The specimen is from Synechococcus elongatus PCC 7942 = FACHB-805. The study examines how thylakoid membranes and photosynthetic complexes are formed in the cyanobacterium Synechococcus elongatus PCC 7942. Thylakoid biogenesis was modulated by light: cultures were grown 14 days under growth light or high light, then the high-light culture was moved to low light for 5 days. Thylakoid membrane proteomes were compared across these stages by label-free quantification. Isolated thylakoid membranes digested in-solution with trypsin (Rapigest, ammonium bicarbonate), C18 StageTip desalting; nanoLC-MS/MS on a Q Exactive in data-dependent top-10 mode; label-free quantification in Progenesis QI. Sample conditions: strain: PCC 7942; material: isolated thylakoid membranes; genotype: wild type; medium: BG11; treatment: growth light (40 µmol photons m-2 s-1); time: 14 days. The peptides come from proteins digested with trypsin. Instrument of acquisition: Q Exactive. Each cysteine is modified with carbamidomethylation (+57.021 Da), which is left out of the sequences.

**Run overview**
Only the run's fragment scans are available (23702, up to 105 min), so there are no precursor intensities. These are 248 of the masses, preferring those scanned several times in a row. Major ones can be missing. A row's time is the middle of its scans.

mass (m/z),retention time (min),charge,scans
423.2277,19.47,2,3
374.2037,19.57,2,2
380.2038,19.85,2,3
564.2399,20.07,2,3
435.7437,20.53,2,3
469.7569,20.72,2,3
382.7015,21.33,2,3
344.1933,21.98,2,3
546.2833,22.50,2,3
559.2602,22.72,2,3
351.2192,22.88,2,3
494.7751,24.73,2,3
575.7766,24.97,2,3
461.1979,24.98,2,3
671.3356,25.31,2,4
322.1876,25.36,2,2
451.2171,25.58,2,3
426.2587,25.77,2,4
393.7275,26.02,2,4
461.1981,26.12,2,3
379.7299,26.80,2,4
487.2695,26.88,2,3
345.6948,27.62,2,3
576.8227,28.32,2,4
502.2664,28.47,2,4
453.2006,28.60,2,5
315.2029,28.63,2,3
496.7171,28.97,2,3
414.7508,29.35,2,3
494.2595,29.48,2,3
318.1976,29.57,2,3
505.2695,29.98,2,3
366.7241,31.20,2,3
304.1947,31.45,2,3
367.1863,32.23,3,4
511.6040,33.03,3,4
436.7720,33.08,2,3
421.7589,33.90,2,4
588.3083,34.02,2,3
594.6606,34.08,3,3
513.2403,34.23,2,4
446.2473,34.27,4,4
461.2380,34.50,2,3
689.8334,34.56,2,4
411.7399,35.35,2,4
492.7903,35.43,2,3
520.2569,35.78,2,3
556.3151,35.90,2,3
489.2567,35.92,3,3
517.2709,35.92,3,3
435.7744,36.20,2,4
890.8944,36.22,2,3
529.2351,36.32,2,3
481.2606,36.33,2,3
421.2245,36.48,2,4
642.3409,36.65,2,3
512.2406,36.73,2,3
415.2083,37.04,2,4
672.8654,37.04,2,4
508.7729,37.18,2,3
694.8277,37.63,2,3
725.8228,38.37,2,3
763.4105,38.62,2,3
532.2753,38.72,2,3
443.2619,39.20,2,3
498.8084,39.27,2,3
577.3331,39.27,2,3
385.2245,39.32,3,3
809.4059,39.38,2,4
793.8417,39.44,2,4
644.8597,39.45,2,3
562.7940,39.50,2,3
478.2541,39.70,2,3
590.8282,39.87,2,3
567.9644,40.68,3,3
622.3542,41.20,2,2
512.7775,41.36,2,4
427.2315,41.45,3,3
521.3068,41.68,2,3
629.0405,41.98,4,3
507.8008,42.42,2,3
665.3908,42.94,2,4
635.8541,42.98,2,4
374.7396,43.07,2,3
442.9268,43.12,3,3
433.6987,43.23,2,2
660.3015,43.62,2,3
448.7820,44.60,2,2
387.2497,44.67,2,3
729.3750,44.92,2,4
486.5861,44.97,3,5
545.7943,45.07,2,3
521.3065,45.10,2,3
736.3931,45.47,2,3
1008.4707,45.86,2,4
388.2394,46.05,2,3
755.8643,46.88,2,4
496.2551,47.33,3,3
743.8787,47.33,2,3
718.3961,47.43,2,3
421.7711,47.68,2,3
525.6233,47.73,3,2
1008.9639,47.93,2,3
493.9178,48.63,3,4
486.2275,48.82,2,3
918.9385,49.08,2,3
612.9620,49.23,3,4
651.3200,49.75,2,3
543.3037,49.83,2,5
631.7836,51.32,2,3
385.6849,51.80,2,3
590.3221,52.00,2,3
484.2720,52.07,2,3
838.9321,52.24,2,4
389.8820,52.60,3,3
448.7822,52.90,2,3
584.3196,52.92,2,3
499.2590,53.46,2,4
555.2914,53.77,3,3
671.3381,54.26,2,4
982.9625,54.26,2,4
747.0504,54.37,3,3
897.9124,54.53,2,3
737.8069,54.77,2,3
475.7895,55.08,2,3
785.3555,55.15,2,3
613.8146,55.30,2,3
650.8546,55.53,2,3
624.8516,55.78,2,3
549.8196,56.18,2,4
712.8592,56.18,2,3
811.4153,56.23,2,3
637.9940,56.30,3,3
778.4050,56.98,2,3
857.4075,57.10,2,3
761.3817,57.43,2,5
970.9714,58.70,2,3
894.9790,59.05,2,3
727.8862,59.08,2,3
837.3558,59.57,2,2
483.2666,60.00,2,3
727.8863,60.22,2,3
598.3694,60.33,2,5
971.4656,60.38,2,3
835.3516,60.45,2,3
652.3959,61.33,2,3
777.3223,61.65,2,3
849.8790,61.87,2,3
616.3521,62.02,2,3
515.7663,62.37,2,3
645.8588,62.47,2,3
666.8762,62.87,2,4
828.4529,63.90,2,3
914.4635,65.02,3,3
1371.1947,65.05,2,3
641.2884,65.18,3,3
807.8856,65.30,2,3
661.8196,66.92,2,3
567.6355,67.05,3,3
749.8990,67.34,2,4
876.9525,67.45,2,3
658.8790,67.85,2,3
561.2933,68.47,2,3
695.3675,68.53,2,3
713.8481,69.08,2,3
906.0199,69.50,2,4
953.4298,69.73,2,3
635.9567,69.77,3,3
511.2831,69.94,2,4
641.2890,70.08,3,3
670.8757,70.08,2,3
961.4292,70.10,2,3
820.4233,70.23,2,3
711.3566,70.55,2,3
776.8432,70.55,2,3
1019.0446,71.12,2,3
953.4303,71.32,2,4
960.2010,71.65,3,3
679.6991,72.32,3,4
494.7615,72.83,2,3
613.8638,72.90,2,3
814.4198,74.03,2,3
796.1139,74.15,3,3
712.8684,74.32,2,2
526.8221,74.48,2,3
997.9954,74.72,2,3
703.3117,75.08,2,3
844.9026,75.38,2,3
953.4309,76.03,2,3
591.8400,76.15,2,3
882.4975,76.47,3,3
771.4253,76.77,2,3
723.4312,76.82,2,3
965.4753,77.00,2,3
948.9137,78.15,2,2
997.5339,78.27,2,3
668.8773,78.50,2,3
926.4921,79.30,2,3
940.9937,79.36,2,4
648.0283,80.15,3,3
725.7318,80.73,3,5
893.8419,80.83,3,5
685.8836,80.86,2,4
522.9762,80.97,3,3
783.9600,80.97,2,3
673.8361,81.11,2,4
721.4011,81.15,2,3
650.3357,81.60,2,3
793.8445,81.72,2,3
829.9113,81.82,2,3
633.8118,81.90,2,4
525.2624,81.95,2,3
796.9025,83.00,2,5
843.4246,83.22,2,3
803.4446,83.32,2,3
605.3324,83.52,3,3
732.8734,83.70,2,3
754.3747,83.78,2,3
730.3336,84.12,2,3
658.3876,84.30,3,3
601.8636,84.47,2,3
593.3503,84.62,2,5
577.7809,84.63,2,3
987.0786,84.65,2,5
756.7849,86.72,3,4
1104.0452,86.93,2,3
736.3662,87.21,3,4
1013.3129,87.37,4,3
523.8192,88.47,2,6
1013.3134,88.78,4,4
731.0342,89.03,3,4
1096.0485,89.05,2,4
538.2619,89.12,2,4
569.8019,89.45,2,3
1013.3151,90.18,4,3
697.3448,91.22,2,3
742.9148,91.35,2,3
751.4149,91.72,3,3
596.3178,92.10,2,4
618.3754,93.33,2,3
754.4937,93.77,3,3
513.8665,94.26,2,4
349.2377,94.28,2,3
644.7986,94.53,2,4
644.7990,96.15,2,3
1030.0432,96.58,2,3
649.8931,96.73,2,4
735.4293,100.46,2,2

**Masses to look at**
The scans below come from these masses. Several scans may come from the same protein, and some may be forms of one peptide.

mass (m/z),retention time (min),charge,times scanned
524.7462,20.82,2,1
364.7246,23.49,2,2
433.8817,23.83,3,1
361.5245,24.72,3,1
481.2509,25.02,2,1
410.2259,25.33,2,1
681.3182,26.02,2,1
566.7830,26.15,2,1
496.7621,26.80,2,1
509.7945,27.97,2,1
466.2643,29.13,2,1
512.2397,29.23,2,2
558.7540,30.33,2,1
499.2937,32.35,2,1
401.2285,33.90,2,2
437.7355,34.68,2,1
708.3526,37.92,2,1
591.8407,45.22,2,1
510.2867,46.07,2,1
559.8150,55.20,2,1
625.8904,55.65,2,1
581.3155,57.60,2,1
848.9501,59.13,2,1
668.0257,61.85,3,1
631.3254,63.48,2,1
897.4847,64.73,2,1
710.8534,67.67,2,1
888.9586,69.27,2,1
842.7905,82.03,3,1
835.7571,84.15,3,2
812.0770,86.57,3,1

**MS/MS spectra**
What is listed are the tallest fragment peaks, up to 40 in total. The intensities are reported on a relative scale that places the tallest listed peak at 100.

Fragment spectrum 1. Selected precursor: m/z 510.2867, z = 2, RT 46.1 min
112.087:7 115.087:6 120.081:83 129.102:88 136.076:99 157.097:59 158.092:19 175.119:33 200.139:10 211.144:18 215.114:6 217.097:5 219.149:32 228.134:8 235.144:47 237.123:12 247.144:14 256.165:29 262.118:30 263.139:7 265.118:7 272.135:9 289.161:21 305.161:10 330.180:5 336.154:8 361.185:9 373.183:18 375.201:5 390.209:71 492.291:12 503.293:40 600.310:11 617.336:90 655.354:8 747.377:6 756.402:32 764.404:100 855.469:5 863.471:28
Possible peptides:
  GVVFNITGGR, near certain
From: Cell division protein FtsZ (ftsZ, O85785)
Peaks accounted for: y7+ 764.404, y6+ 617.336, a2+ 129.102, F immonium 120.081, y4+ 390.209, b2+ 157.097, y5+ 503.293, y1+ 175.119, int VF-CO 219.149, int FN 262.118, b3+ 256.165, y8+ 863.471, y3+ 289.161, y1-NH3+ 158.092, y4-NH3+ 373.183, int VF 247.144, y6-NH3+ 600.310, int NI-CO 200.139, y3-NH3+ 272.135, int VFN 361.185, int NI 228.134, R-NH3 immonium 112.087, y7-NH3+ 747.377, y2-NH3+ 215.114, int FNI 375.201

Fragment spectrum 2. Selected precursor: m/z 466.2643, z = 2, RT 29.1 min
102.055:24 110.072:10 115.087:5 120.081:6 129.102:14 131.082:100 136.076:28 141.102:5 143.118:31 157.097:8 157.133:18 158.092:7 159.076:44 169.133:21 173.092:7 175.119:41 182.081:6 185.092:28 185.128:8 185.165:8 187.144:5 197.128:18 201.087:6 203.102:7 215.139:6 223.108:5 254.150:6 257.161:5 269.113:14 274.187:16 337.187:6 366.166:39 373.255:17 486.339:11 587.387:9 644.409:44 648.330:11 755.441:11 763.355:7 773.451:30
Possible peptides:
  SAEGTLVVR, near certain
From: histidine kinase (Synpcc7942_1014, Q31PH5)
Peaks accounted for: a2+ 131.082, y6+ 644.409, b2+ 159.076, y1+ 175.119, y7+ 773.451, E immonium 102.055, int TL-H2O 197.128, y3+ 373.255, y2+ 274.187, y7-H2O+ 755.441, y4+ 486.339, y5+ 587.387, int AE-CO 173.092, y1-NH3+ 158.092, int AE 201.087, int TL 215.139, y2-NH3+ 257.161, int TL-CO 187.144

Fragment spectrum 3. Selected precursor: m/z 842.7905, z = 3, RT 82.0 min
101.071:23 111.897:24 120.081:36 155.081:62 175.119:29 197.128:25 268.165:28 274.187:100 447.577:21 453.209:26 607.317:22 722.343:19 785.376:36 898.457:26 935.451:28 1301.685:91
Possible peptides:
  QGVQGISDIITIPGLVNVDFADVR, very likely
From: Cell division protein FtsZ (ftsZ, O85785)
Peaks accounted for: y2+ 274.187, y12+ 1301.685, int PG 155.081, F immonium 120.081, b8+ 785.376, y1+ 175.119, y8+ 935.451, int IPG 268.165, b9+ 898.457, b5-NH3+ 453.209, a1+ 101.071, y5+ 607.317, y6+ 722.343

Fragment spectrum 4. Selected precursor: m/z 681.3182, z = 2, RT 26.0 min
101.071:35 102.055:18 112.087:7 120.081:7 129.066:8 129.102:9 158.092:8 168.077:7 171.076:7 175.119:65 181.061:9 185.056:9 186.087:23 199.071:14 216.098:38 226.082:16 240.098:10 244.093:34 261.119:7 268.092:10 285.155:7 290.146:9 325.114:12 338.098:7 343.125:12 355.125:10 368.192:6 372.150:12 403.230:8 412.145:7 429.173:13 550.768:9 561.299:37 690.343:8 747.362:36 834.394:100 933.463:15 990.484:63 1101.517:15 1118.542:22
Possible peptides:
  NEQGVSGEGTLDR, near certain
From: Uncharacterized protein (Synpcc7942_0422, Q31R65)
Peaks accounted for: y8+ 834.394, y1+ 175.119, y10+ 990.484, a2+ 216.098, y5+ 561.299, y7+ 747.362, Q immonium 101.071, b2+ 244.093, int QG 186.087, y11+ 1118.542, E immonium 102.055, b2-H2O+ 226.082, y9+ 933.463, y11-NH3+ 1101.517, b4+ 429.173, b3+ 372.150, b3-NH3+ 355.125, y11-H2O++ 550.768, y2+ 290.146, y6+ 690.343, y3+ 403.230, y1-NH3+ 158.092, b4-NH3+ 412.145, R-NH3 immonium 112.087, int QGV 285.155

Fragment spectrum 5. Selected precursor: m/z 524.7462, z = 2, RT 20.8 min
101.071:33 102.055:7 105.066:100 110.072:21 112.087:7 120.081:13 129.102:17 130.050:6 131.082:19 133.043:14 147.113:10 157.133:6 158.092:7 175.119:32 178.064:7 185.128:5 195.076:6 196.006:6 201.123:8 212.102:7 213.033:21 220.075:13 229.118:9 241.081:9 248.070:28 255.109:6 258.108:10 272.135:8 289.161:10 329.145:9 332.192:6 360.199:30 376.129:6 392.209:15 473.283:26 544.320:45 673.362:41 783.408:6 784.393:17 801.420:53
Possible peptides:
  SCQEALANR, near certain
From: Uncharacterized protein (Synpcc7942_0422, Q31R65)
Peaks accounted for: y7+ 801.420, y5+ 544.320, y6+ 673.362, Q immonium 101.071, y1+ 175.119, y3+ 360.199, b2+ 248.070, y4+ 473.283, y7-NH3+ 784.393, y7-H2O++ 392.209, C(cam) immonium 133.043, a2+ 220.075, y2+ 289.161, int QE 258.108, int QEA 329.145, y2-NH3+ 272.135, E immonium 102.055, y1-NH3+ 158.092, R-NH3 immonium 112.087, b3+ 376.129, int AL-CO 157.133, y7-H2O+ 783.408, int AL 185.128

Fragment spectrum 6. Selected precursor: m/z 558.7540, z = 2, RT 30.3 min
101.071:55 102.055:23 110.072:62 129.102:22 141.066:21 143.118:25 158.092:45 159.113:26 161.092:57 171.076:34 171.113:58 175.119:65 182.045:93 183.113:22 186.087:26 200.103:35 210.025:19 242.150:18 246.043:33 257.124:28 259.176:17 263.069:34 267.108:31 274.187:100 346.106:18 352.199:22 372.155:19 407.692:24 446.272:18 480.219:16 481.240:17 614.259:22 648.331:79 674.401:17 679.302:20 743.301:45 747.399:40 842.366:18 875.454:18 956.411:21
Possible peptides:
  DM[Oxidation]TLHEVNAA, near certain
From: Cell division protein FtsZ (ftsZ, O85785)
Peaks accounted for: H immonium 110.072, y2+ 161.092, b6+ 743.301, b2+ 263.069, y3-H2O+ 257.124, E immonium 102.055, int TLH 352.199, b5+ 614.259, b8+ 956.411, b6-CH4SO+ 679.302, b6++ 372.155, b7+ 842.366, b3-H2O+ 346.106, int TLHE 481.240, int HEVN 480.219

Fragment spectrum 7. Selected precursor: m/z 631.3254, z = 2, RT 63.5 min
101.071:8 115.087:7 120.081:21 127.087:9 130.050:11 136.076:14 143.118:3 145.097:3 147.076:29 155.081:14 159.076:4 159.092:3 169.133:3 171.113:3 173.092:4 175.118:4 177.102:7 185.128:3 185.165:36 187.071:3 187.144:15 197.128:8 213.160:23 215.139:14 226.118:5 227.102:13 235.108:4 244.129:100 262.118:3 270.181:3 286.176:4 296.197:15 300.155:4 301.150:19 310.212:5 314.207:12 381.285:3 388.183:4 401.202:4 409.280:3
Possible peptides:
  VLTLADFNSGPQ, near certain
From: Bifunctional purine biosynthesis protein PurH (purH, Q31R91)
Peaks accounted for: y2+ 244.129, a2+ 185.165, y1+ 147.076, b2+ 213.160, F immonium 120.081, y3+ 301.150, int LT-CO 187.144, b3-H2O+ 296.197, int GP 155.081, int LT 215.139, y2-NH3+ 227.102, b3+ 314.207, y1-NH3+ 130.050, int GP-CO 127.087, Q immonium 101.071, int LT-H2O 197.128, y2-H2O+ 226.118, int TLA 286.176, y4+ 388.183, int AD-CO 159.076, int TLAD 401.202, int LAD 300.155, int FN 262.118, int LA 185.128, b4-H2O+ 409.280, int AD 187.071

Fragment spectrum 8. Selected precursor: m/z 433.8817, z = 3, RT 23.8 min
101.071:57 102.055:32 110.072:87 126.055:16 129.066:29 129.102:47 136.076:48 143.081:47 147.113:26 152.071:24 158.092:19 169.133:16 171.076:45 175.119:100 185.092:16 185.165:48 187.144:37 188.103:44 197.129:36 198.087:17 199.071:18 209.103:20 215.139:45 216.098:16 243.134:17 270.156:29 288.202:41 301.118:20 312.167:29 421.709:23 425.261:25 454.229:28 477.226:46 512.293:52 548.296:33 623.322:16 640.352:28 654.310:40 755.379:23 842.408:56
Possible peptides:
  NTLESDQSHLR, near certain
From: histidine kinase (Synpcc7942_1014, Q31PH5)
Peaks accounted for: y1+ 175.119, H immonium 110.072, Q immonium 101.071, y7+ 842.408, y4+ 512.293, y8-H2O++ 477.226, int TL 215.139, a2+ 188.103, y2+ 288.202, int TL-CO 187.144, int TL-H2O 197.129, E immonium 102.055, y5-NH3++ 312.167, y5+ 640.352, y3+ 425.261, y6+ 755.379, y7++ 421.709, y1-NH3+ 158.092, b2-NH3+ 199.071, b2-H2O+ 198.087, int LE 243.134, b2+ 216.098, y5-NH3+ 623.322

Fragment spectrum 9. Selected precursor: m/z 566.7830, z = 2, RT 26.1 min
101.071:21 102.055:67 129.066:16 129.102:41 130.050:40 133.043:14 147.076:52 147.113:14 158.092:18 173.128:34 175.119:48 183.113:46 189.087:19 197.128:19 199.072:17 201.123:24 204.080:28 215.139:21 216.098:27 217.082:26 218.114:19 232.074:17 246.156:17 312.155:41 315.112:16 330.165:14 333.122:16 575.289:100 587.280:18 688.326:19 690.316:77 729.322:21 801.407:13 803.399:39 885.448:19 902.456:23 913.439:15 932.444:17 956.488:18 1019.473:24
Possible peptides:
  LSELDGGAQSR, near certain
From: Diaminopimelate epimerase (dapF, Q31LW2)
Peaks accounted for: y6+ 575.289, y7+ 690.316, E immonium 102.055, y1+ 175.119, b2-H2O+ 183.113, b3-H2O+ 312.155, y8+ 803.399, a2+ 173.128, int QS 216.098, int SE 217.082, b2+ 201.123, y10+ 1019.473, Q immonium 101.071, int SE-CO 189.087, y1-NH3+ 158.092, y9+ 932.444, int SE-H2O 199.072, int GA 129.066, b3+ 330.165

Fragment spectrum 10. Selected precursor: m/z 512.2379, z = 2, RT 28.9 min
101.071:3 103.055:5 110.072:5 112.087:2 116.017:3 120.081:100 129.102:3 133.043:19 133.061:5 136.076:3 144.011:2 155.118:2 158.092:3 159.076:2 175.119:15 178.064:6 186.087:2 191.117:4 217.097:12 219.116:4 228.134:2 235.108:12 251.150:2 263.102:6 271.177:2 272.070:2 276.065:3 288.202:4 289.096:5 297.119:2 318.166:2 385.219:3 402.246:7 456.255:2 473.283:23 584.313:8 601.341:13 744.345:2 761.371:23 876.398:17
Possible peptides:
  FDCQANLR, near certain
From: Uncharacterized protein (Synpcc7942_0422, Q31R65)
Peaks accounted for: F immonium 120.081, y4+ 473.283, y6+ 761.371, C(cam) immonium 133.043, y7+ 876.398, y1+ 175.119, y5+ 601.341, a2+ 235.108, y5-NH3+ 584.313, y3+ 402.246, b2+ 263.102, int CQ 289.096, y2+ 288.202, y1-NH3+ 158.092, Q immonium 101.071, int DC 276.065, y3-NH3+ 385.219, y4-NH3+ 456.255, y2-NH3+ 271.177, y6-NH3+ 744.345, int AN 186.087, R-NH3 immonium 112.087, int NL 228.134

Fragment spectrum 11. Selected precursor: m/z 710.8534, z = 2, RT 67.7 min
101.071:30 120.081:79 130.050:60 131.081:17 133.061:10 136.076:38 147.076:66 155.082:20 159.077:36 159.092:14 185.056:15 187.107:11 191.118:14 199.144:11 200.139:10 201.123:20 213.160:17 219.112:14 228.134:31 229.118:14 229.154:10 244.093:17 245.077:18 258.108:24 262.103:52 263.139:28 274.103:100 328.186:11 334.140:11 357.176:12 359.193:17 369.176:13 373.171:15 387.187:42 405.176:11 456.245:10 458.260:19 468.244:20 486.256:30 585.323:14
Possible peptides:
  SADLVVVQEFADQ, near certain
From: Large ribosomal subunit protein uL4 (rplD, Q31L08)
Peaks accounted for: b3+ 274.103, F immonium 120.081, y1+ 147.076, y1-NH3+ 130.050, y2+ 262.103, b4+ 387.187, b2+ 159.077, int VQ 228.134, b5+ 486.256, Q immonium 101.071, int QE 258.108, b5-H2O+ 468.244, int DL-CO 201.123, a5+ 458.260, y2-NH3+ 245.077, a2+ 131.081, y2-H2O+ 244.093, a4+ 359.193, int LV 213.160, int FA 219.112, int DL 229.118, int FA-CO 191.118, b6+ 585.323, b4-H2O+ 369.176, int VQE 357.176, int QEF 405.176, int DLV 328.186, int VV 199.144, int FAD 334.140, int VVQE 456.245, int VQ-CO 200.139

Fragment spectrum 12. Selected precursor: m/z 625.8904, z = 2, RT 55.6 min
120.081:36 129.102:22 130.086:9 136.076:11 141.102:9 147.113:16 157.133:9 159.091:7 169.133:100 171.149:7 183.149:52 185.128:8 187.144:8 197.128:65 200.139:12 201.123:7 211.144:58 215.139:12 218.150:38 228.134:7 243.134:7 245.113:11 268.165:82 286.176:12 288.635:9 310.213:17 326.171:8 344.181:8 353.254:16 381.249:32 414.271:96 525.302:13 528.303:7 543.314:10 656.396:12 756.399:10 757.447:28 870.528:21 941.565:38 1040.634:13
Possible peptides:
  LPVALTLEPVAK, near certain
From: histidine kinase (Synpcc7942_1014, Q31PH5)
Peaks accounted for: int PV-CO 169.133, y4+ 414.271, int PVA 268.165, int PV 197.128, b2+ 211.144, a2+ 183.149, y2+ 218.150, y9+ 941.565, b4+ 381.249, y7+ 757.447, y1-H2O+ 129.102, y8+ 870.528, b3+ 310.213, y1+ 147.113, a4+ 353.254, y5-H2O+ 525.302, y10+ 1040.634, y6+ 656.396, int ALT 286.176, y2-H2O+ 200.139, int LT 215.139, y5+ 543.314, y1-NH3+ 130.086, int AL-CO 157.133, int AL 185.128, int TLE 344.181, int EPV 326.171, int LT-CO 187.144, y2-NH3+ 201.123, int LE 243.134

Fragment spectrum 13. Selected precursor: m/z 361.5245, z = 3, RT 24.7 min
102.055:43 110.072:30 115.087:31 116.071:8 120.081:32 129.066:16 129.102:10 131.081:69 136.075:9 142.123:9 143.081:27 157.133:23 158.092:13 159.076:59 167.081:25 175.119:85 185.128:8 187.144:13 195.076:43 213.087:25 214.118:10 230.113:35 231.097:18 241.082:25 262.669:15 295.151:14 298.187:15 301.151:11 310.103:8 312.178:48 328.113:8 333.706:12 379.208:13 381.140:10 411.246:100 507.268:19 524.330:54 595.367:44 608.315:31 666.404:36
Possible peptides:
  EESAAAIVHR, near certain
From: Large ribosomal subunit protein uL4 (rplD, Q31L08)
Peaks accounted for: y3+ 411.246, y1+ 175.119, int SA-CO 131.081, int SA 159.076, y4+ 524.330, y2+ 312.178, y5+ 595.367, a1+ 102.055, y6+ 666.404, int SAA 230.113, int AA-CO 115.087, H immonium 110.072, int AA 143.081, b2-H2O+ 241.082, int AI-CO 157.133, a2+ 231.097, y4++ 262.669, y5++ 298.187, y2-NH3+ 295.151, y1-NH3+ 158.092, y6++ 333.706, int SAAA 301.151, int AAA 214.118, int AI 185.128, b3-H2O+ 328.113

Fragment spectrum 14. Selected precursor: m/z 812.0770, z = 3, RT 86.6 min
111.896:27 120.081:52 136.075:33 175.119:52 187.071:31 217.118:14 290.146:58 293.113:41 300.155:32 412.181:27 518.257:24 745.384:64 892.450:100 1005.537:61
Possible peptides:
  DAIYEVVDPEANIIFGAVIDDR, very likely
From: Cell division protein FtsZ (ftsZ, O85785)
Peaks accounted for: y8+ 892.450, y7+ 745.384, y9+ 1005.537, y2+ 290.146, y1+ 175.119, F immonium 120.081, int YE 293.113, Y immonium 136.075, b3+ 300.155, b2+ 187.071, int PEAN 412.181, y4+ 518.257

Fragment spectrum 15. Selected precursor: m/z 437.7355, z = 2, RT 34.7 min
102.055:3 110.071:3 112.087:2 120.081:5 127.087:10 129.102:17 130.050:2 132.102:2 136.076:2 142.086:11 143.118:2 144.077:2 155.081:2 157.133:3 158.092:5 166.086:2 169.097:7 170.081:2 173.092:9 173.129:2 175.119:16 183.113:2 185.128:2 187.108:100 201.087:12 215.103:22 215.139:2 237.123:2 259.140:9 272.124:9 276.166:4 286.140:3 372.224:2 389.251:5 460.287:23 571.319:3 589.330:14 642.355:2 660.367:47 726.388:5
Possible peptides:
  DVAEALTR, near certain
From: Large ribosomal subunit protein uL4 (rplD, Q31L08)
Peaks accounted for: a2+ 187.108, y6+ 660.367, y4+ 460.287, b2+ 215.103, y1+ 175.119, y5+ 589.330, int AE 201.087, int AEA 272.124, y2-NH3+ 259.140, int AE-CO 173.092, y3+ 389.251, y1-NH3+ 158.092, y2+ 276.166, E immonium 102.055, int AL-CO 157.133, b3+ 286.140, y5-H2O+ 571.319, int AL 185.128, int LT 215.139, R-NH3 immonium 112.087, y3-NH3+ 372.224, y6-H2O+ 642.355

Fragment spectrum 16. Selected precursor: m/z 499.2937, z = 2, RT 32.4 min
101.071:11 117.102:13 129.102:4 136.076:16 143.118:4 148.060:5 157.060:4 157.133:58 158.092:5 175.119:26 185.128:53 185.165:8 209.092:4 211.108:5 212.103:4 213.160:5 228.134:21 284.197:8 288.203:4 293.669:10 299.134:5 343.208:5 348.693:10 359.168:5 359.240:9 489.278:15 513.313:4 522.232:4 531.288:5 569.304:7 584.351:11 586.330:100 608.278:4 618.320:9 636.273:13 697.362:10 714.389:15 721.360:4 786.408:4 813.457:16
Possible peptides:
  AIVQPGGSLR, near certain
From: Bifunctional purine biosynthesis protein PurH (purH, Q31R91)
Peaks accounted for: y6+ 586.330, a2+ 157.133, b2+ 185.128, y1+ 175.119, int VQ 228.134, y8+ 813.457, y7+ 714.389, y5+ 489.278, Q immonium 101.071, y6++ 293.669, y7-NH3+ 697.362, y7-H2O++ 348.693, b3+ 284.197, int IV-CO 185.165, y6-NH3+ 569.304, y1-NH3+ 158.092, int PGGS 299.134, int IV 213.160, int PGG 212.103, y2+ 288.203

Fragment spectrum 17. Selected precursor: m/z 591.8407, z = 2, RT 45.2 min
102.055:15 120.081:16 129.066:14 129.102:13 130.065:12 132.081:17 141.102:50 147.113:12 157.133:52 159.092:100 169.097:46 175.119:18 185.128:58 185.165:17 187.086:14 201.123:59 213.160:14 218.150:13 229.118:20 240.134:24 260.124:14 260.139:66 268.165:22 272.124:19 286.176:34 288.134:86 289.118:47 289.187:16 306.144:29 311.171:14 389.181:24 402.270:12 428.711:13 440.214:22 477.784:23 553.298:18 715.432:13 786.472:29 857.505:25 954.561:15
Possible peptides:
  VEPAAAEILAAK, near certain
From: Bifunctional purine biosynthesis protein PurH (purH, Q31R91)
Peaks accounted for: a2+ 201.123, y8+ 786.472, y9+ 857.505, int PAA 240.134, y10++ 477.784, int PAAAE 440.214, b2+ 229.118, int AAE 272.124, int PAAAEI 553.298, y3+ 289.187, y10+ 954.561, E immonium 102.055, int PAAA 311.171, y7+ 715.432, y1-H2O+ 129.102, y2+ 218.150, y4+ 402.270, y1+ 147.113

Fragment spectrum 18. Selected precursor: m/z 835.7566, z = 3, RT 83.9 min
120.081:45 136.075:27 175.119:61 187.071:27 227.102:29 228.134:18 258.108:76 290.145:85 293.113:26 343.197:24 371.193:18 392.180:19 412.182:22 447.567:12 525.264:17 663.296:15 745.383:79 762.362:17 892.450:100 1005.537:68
Against scan 14, the neutral mass is about 71.04 Da heavier. Shared peaks include scan 14's y1+, y2+, y7+, y8+ and y9+. Moved by the same mass: scan 14's b2+ to 258.108 (b3+ here), b3+ to 371.193 (b4+ here).
Possible peptides:
  ADAIYEVVDPEANIIFGAVIDDR, very likely
From: Cell division protein FtsZ (ftsZ, O85785)
Peaks accounted for: y8+ 892.450, y2+ 290.145, y7+ 745.383, b3+ 258.108, y9+ 1005.537, y1+ 175.119, F immonium 120.081, int PE 227.102, Y immonium 136.075, b2+ 187.071, int YE 293.113, a4+ 343.197, int PEAN 412.182, int YEV 392.180, b4+ 371.193, int NI 228.134, b7+ 762.362, int PEANI 525.264, b6+ 663.296

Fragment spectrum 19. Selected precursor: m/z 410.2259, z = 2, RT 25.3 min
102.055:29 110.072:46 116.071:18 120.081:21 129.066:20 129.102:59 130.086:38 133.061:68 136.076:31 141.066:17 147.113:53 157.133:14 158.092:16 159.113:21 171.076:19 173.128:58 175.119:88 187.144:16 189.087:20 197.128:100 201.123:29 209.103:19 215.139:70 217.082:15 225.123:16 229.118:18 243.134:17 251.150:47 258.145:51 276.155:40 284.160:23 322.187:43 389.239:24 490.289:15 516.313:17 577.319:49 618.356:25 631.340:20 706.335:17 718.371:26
Possible peptides:
  ELSTLEK, very likely
From: Cyclic nucleotide-binding domain (cNMP-BD) protein (Synpcc7942_1243, Q31NU6)
Peaks accounted for: a2+ 215.139, y1-H2O+ 129.102, y1+ 147.113, y2-H2O+ 258.145, y5+ 577.319, y2+ 276.155, y1-NH3+ 130.086, a1+ 102.055, y3+ 389.239, b2+ 243.134, b2-H2O+ 225.123, y4+ 490.289

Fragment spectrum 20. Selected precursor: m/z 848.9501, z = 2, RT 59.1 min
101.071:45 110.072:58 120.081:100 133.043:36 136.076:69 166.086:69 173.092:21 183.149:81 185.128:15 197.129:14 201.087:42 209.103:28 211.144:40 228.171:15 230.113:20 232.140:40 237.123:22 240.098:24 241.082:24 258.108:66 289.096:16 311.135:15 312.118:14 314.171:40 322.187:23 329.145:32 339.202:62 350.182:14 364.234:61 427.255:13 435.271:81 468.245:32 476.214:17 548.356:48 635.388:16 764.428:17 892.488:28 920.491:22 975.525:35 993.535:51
Possible peptides:
  LLHAISEQTPIQEAF, near certain
From: Cell division protein FtsZ (ftsZ, O85785)
Peaks accounted for: F immonium 120.081, int PI-CO 183.149, b4+ 435.271, y1+ 166.086, int EQ 258.108, int PIQ 339.202, b3+ 364.234, H immonium 110.072, b9+ 993.535, b5+ 548.356, Q immonium 101.071, int EA 201.087, int PI 211.144, b9-H2O+ 975.525, int QEA 329.145, int PIQE 468.245, b8+ 892.488, int HA 209.103, int EQ-H2O 240.098, int LHA 322.187, y2+ 237.123, int EA-CO 173.092, int QT 230.113, b7+ 764.428, y4-H2O+ 476.214, b6+ 635.388, int AI 185.128, int QEA-H2O 311.135

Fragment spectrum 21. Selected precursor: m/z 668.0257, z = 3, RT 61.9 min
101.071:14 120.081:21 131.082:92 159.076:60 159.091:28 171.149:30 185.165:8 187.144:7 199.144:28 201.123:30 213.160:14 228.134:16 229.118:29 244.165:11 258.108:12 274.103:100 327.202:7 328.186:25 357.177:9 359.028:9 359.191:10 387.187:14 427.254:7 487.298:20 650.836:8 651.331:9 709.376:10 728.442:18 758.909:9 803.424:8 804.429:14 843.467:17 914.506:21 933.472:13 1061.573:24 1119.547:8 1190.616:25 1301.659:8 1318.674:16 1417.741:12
Against scan 11, this peptide measures about 581.36 Da heavier. Shared peaks include that scan's b2+, b3+ and b4+. Moved by the same mass: that scan's y1+ to 728.442 (y6+ here), y2+ to 843.467 (y7+ here).
Possible peptides:
  SADLVVVQEFADQISRPK, near certain
From: Large ribosomal subunit protein uL4 (rplD, Q31L08)
Peaks accounted for: b3+ 274.103, a2+ 131.082, b2+ 159.076, int VV-CO 171.149, int IS 201.123, int DL 229.118, int VV 199.144, y10+ 1190.616, int DLV 328.186, y9+ 1061.573, y8+ 914.506, F immonium 120.081, y4+ 487.298, y6+ 728.442, y7+ 843.467, int VQ 228.134, y11+ 1318.674, Q immonium 101.071, int LV 213.160, b4+ 387.187, y12+ 1417.741, int QE 258.108, y2+ 244.165, a4+ 359.191, y12++ 709.376, y13++ 758.909, y11-NH3++ 651.331, int VQE 357.177, y11-NH3+ 1301.659, y11-H2O++ 650.836, int LV-CO 185.165, int DLVV 427.254, int VVQ 327.202

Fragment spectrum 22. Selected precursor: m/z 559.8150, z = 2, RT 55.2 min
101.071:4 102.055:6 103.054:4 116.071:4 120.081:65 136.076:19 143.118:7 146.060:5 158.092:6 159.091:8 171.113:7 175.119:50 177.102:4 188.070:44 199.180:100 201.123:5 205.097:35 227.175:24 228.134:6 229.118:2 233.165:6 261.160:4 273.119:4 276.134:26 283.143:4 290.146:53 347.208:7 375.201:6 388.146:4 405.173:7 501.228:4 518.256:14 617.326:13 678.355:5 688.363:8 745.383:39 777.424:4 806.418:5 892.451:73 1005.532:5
Against scan 14, the neutral mass is about 1315.59 Da lighter. Recurring here: that scan's y1+, y2+, y4+, y7+, y8+ and y9+.
Possible peptides:
  IIFGAVIDDR, near certain
From: Cell division protein FtsZ (ftsZ, O85785)
Peaks accounted for: a2+ 199.180, y8+ 892.451, F immonium 120.081, y2+ 290.146, y1+ 175.119, y7+ 745.383, int FG 205.097, int FGA 276.134, b2+ 227.175, y4+ 518.256, y5+ 617.326, y6+ 688.363, int AV-CO 143.118, y3+ 405.173, int AV 171.113, int FGAV 375.201, int IF-CO 233.165, y1-NH3+ 158.092, int GAV 228.134, y9+ 1005.532, int ID-CO 201.123, int FG-CO 177.102, y2-NH3+ 273.119, y4-NH3+ 501.228, y3-NH3+ 388.146, int IF 261.160, int ID 229.118

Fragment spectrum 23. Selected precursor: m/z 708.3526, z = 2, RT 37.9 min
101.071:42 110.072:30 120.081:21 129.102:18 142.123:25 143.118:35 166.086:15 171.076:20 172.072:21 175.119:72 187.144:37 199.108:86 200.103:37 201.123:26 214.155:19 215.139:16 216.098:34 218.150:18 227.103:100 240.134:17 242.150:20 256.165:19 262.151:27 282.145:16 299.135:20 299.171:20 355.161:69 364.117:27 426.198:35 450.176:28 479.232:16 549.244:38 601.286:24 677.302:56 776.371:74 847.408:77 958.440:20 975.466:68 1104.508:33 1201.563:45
Possible peptides:
  LTPEQAVQVCDR, near certain
From: Diaminopimelate epimerase (dapF, Q31LW2)
Peaks accounted for: int PE 227.103, int TP 199.108, y7+ 847.408, y6+ 776.371, y1+ 175.119, int PEQ 355.161, y8+ 975.466, y5+ 677.302, y10+ 1201.563, Q immonium 101.071, y4+ 549.244, int QA 200.103, a2+ 187.144, int PEQA 426.198, y9+ 1104.508, y3+ 450.176, y10++ 601.286, y8-NH3+ 958.440, int QAV 299.171, y8-H2O++ 479.232, b2+ 215.139

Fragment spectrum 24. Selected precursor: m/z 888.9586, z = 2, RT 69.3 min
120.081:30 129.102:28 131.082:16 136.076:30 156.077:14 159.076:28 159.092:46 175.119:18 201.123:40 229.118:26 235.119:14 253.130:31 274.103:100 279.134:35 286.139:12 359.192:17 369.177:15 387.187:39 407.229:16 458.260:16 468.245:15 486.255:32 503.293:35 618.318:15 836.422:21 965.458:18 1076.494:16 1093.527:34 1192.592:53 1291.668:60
Compared with scan 21, this peptide measures about 225.15 Da lighter. Recurring here: that scan's b2+, b3+ and b4+. Shifted by that mass: scan 21's y6+ to 503.293 (y4+ here), y7+ to 618.318 (y5+ here), y9+ to 836.422 (y7+ here), y11+ to 1093.527 (y9+ here), y12+ to 1192.592 (y10+ here).
Possible peptides:
  SADLVVVQEFADQISR, near certain
From: Large ribosomal subunit protein uL4 (rplD, Q31L08)
Peaks accounted for: b3+ 274.103, y11+ 1291.668, y10+ 1192.592, int IS 201.123, b4+ 387.187, y4+ 503.293, y9+ 1093.527, b5+ 486.255, F immonium 120.081, b2+ 159.076, int DL 229.118, y7+ 836.422, y1+ 175.119, a4+ 359.192, a2+ 131.082, y9-NH3+ 1076.494, a5+ 458.260, b4-H2O+ 369.177, y5+ 618.318, b5-H2O+ 468.245

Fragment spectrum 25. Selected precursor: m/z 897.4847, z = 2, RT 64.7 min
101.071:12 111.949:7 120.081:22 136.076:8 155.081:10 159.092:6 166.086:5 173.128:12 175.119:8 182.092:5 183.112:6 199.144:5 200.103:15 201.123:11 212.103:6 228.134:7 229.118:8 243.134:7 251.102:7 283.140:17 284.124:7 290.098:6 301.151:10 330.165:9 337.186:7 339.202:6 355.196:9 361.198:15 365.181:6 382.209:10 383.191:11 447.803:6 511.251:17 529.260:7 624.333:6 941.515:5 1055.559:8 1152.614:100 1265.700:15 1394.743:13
Possible peptides:
  QATVELPGGPLQIEWR, near certain
From: Diaminopimelate epimerase (dapF, Q31LW2)
Peaks accounted for: y10+ 1152.614, b5-H2O+ 511.251, b3-H2O+ 283.140, y2+ 361.198, y11+ 1265.700, b2+ 200.103, y12+ 1394.743, int TV-CO 173.128, a1+ 101.071, b4-NH3+ 383.191, int TV 201.123, b3+ 301.151, b4-H2O+ 382.209, int PG 155.081, int TVE 330.165, y9+ 1055.559, int VE 229.118, y1+ 175.119, int EL 243.134, b3-NH3+ 284.124, b5+ 529.260, b6-H2O+ 624.333, int TV-H2O 183.112, int PGG 212.103, W immonium 159.092, int PLQ 339.202, b2-H2O+ 182.092, y7+ 941.515

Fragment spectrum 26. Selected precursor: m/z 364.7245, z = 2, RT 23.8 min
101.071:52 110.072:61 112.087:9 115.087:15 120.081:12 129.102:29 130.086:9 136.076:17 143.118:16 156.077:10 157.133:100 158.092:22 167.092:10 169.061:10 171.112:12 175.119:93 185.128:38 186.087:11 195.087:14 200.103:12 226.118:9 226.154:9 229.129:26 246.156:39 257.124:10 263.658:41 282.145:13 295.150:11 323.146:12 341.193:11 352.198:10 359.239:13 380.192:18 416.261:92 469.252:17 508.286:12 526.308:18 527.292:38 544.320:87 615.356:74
Possible peptides:
  LAQGLAR, near certain
From: Cyclic nucleotide-binding domain (cNMP-BD) protein (Synpcc7942_1243, Q31NU6)
Peaks accounted for: a2+ 157.133, y1+ 175.119, y4+ 416.261, y5+ 544.320, y6+ 615.356, Q immonium 101.071, y2+ 246.156, b2+ 185.128, y5-NH3+ 527.292, y2-NH3+ 229.129, y1-NH3+ 158.092, int GL-CO 143.118, y3+ 359.239, int AQ 200.103, int GL 171.112, int QG 186.087, b4-H2O+ 352.198, int AQG 257.124, R-NH3 immonium 112.087

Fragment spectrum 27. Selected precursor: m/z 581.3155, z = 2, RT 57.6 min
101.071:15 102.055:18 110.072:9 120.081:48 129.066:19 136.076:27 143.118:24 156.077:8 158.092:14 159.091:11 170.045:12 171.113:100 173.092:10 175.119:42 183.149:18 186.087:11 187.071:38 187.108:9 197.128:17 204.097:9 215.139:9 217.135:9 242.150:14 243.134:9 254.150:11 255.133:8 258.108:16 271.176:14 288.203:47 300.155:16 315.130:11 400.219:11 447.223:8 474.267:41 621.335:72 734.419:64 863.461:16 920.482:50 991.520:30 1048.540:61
Possible peptides:
  LGAGELFGELR, near certain
From: Cyclic nucleotide-binding domain (cNMP-BD) protein (Synpcc7942_1243, Q31NU6)
Peaks accounted for: b2+ 171.113, y5+ 621.335, y6+ 734.419, y10+ 1048.540, y8+ 920.482, F immonium 120.081, y2+ 288.203, y1+ 175.119, y4+ 474.267, int GE 187.071, y9+ 991.520, a2+ 143.118, int GA 129.066, E immonium 102.055, int AGE 258.108, int GEL 300.155, y7+ 863.461, int GA-CO 101.071, y2-NH3+ 271.176, y1-NH3+ 158.092, b3+ 242.150, int GAGE 315.130, int GAG 186.087, y3-NH3+ 400.219, int EL 243.134, int EL-CO 215.139, int GELF 447.223

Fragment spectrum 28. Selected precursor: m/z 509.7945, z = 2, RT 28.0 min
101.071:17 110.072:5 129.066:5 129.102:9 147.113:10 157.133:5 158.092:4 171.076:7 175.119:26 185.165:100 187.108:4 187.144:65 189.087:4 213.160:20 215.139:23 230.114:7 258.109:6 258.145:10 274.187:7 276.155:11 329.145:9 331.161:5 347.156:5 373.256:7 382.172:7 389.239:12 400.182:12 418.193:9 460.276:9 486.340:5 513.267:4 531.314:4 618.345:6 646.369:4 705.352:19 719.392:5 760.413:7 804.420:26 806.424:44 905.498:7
Possible peptides:
  IVSTSAALEK, near certain
From: Large ribosomal subunit protein uL4 (rplD, Q31L08)
Peaks accounted for: a2+ 185.165, y8+ 806.424, b2+ 213.160, y3+ 389.239, y2+ 276.155, y1+ 147.113, y2-H2O+ 258.145, y4+ 460.276, y1-H2O+ 129.102, int SAA 230.114, y9+ 905.498, int ST-H2O 171.076, y6+ 618.345, int TSAA 331.161, y7+ 719.392, int STSA 347.156, int ST 189.087, y5+ 531.314, int VS 187.108

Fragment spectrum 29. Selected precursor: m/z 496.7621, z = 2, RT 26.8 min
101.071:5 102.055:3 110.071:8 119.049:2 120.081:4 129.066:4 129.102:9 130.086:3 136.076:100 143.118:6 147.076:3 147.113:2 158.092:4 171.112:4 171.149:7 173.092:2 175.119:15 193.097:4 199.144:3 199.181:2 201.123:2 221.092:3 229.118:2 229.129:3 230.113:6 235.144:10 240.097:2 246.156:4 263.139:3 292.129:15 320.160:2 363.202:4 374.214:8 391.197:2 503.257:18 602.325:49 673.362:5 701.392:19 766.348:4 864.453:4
Possible peptides:
  AGYVVEQAR, near certain
From: histidine kinase (Synpcc7942_1014, Q31PH5)
Peaks accounted for: Y immonium 136.076, y5+ 602.325, y6+ 701.392, y4+ 503.257, y1+ 175.119, b3+ 292.129, int YV-CO 235.144, y3+ 374.214, int VV-CO 171.149, a2+ 101.071, y1-NH3+ 158.092, int GY-CO 193.097, a4+ 363.202, b2+ 129.066, y2+ 246.156, y7+ 864.453, int GY 221.092, int VV 199.144, int YV 263.139, E immonium 102.055, y2-NH3+ 229.129, int GYV 320.160, int VE-CO 201.123, b4+ 391.197, int VE 229.118

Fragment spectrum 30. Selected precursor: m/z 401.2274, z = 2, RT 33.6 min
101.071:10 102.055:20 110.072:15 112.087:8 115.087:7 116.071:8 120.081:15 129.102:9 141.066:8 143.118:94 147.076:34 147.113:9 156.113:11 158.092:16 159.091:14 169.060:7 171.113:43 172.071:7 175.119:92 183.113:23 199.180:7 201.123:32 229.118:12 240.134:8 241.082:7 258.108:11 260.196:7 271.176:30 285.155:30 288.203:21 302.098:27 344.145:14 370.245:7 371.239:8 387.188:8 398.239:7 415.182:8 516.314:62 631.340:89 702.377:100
Possible peptides:
  VADDILR, near certain
From: Cell division protein FtsZ (ftsZ, O85785)
Peaks accounted for: y6+ 702.377, a2+ 143.118, y1+ 175.119, y5+ 631.340, y4+ 516.314, b2+ 171.113, int DI-CO 201.123, y2-NH3+ 271.176, int ADD 302.098, y2+ 288.203, y1-NH3+ 158.092, int DDI 344.145, int DI 229.118, int ADDI 415.182, R-NH3 immonium 112.087

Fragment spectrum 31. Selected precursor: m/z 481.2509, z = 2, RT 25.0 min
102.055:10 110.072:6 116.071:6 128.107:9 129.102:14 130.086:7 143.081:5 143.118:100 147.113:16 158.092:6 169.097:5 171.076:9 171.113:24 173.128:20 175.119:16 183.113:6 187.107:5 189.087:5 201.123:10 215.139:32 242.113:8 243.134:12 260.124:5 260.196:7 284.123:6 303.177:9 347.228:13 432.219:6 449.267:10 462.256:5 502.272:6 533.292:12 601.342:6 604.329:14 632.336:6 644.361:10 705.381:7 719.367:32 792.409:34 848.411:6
Possible peptides:
  LESSIEGAR, near certain
From: Cell division protein FtsZ (ftsZ, O85785)
Peaks accounted for: a2+ 215.139, y7+ 719.367, y1+ 175.119, b2+ 243.134, E immonium 102.055, y3+ 303.177, y4+ 432.219, y1-NH3+ 158.092, y8+ 848.411, y6+ 632.336

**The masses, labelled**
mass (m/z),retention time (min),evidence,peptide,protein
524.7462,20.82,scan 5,SCQEALANR,Uncharacterized protein (Q31R65)
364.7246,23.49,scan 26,LAQGLAR,Cyclic nucleotide-binding domain (cNMP-BD) protein (Q31NU6)
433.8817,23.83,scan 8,NTLESDQSHLR,histidine kinase (Q31PH5)
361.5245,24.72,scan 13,EESAAAIVHR,rplD
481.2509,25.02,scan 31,LESSIEGAR,ftsZ
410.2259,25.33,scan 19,ELSTLEK,Cyclic nucleotide-binding domain (cNMP-BD) protein (Q31NU6)
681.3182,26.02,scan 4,NEQGVSGEGTLDR,Uncharacterized protein (Q31R65)
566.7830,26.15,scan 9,LSELDGGAQSR,dapF
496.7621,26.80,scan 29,AGYVVEQAR,histidine kinase (Q31PH5)
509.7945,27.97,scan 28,IVSTSAALEK,rplD
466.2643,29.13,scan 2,SAEGTLVVR,histidine kinase (Q31PH5)
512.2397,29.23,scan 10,FDCQANLR,Uncharacterized protein (Q31R65)
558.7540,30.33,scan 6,DM[Oxidation]TLHEVNAA,ftsZ
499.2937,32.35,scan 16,AIVQPGGSLR,purH
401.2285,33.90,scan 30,VADDILR,ftsZ
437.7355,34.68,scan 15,DVAEALTR,rplD
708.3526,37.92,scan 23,LTPEQAVQVCDR,dapF
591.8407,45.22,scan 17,VEPAAAEILAAK,purH
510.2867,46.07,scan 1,GVVFNITGGR,ftsZ
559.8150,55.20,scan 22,IIFGAVIDDR,ftsZ
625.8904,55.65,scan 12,LPVALTLEPVAK,histidine kinase (Q31PH5)
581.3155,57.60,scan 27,LGAGELFGELR,Cyclic nucleotide-binding domain (cNMP-BD) protein (Q31NU6)
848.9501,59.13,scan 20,LLHAISEQTPIQEAF,ftsZ
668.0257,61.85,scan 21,SADLVVVQEFADQISRPK,rplD
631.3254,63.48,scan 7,VLTLADFNSGPQ,purH
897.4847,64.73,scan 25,QATVELPGGPLQIEWR,dapF
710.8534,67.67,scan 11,SADLVVVQEFADQ,rplD
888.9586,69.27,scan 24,SADLVVVQEFADQISR,rplD
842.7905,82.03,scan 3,QGVQGISDIITIPGLVNVDFADVR,ftsZ
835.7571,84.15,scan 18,ADAIYEVVDPEANIIFGAVIDDR,ftsZ
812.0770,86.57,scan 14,DAIYEVVDPEANIIFGAVIDDR,ftsZ

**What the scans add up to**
- Scans 1, 3, 6, 14, 18, 20, 22, 30 and 31: 9 peptides of Cell division protein FtsZ (ftsZ, O85785). These scans cover residues 195-209, 211-241 and 276-327 of its 393 residues.
- Scans 2, 8, 12 and 29: 4 peptides of histidine kinase (Synpcc7942_1014, Q31PH5). These scans cover residues 267-278, 317-327, 521-529 and 826-834 of its 928 residues.
- Scans 4, 5 and 10: 3 peptides of Uncharacterized protein (Synpcc7942_0422, Q31R65). These scans cover residues 122-130, 150-162 and 252-259 of its 380 residues.
- Scans 7, 16 and 17: 3 peptides of Bifunctional purine biosynthesis protein PurH (purH, Q31R91). These scans cover residues 336-347, 352-363 and 479-488 of its 513 residues.
- Scans 9, 23 and 25: 3 peptides of Diaminopimelate epimerase (dapF, Q31LW2). These scans cover residues 28-39, 86-96 and 242-257 of its 280 residues.
- Scans 11, 13, 15, 21, 24 and 28: 6 peptides of Large ribosomal subunit protein uL4 (rplD, Q31L08). These scans cover residues 26-35, 118-135, 138-145 and 194-203 of its 210 residues.
- Scans 19, 26 and 27: 3 peptides of Cyclic nucleotide-binding domain (cNMP-BD) protein (Synpcc7942_1243, Q31NU6). These scans cover residues 74-84, 125-131 and 196-202 of its 231 residues.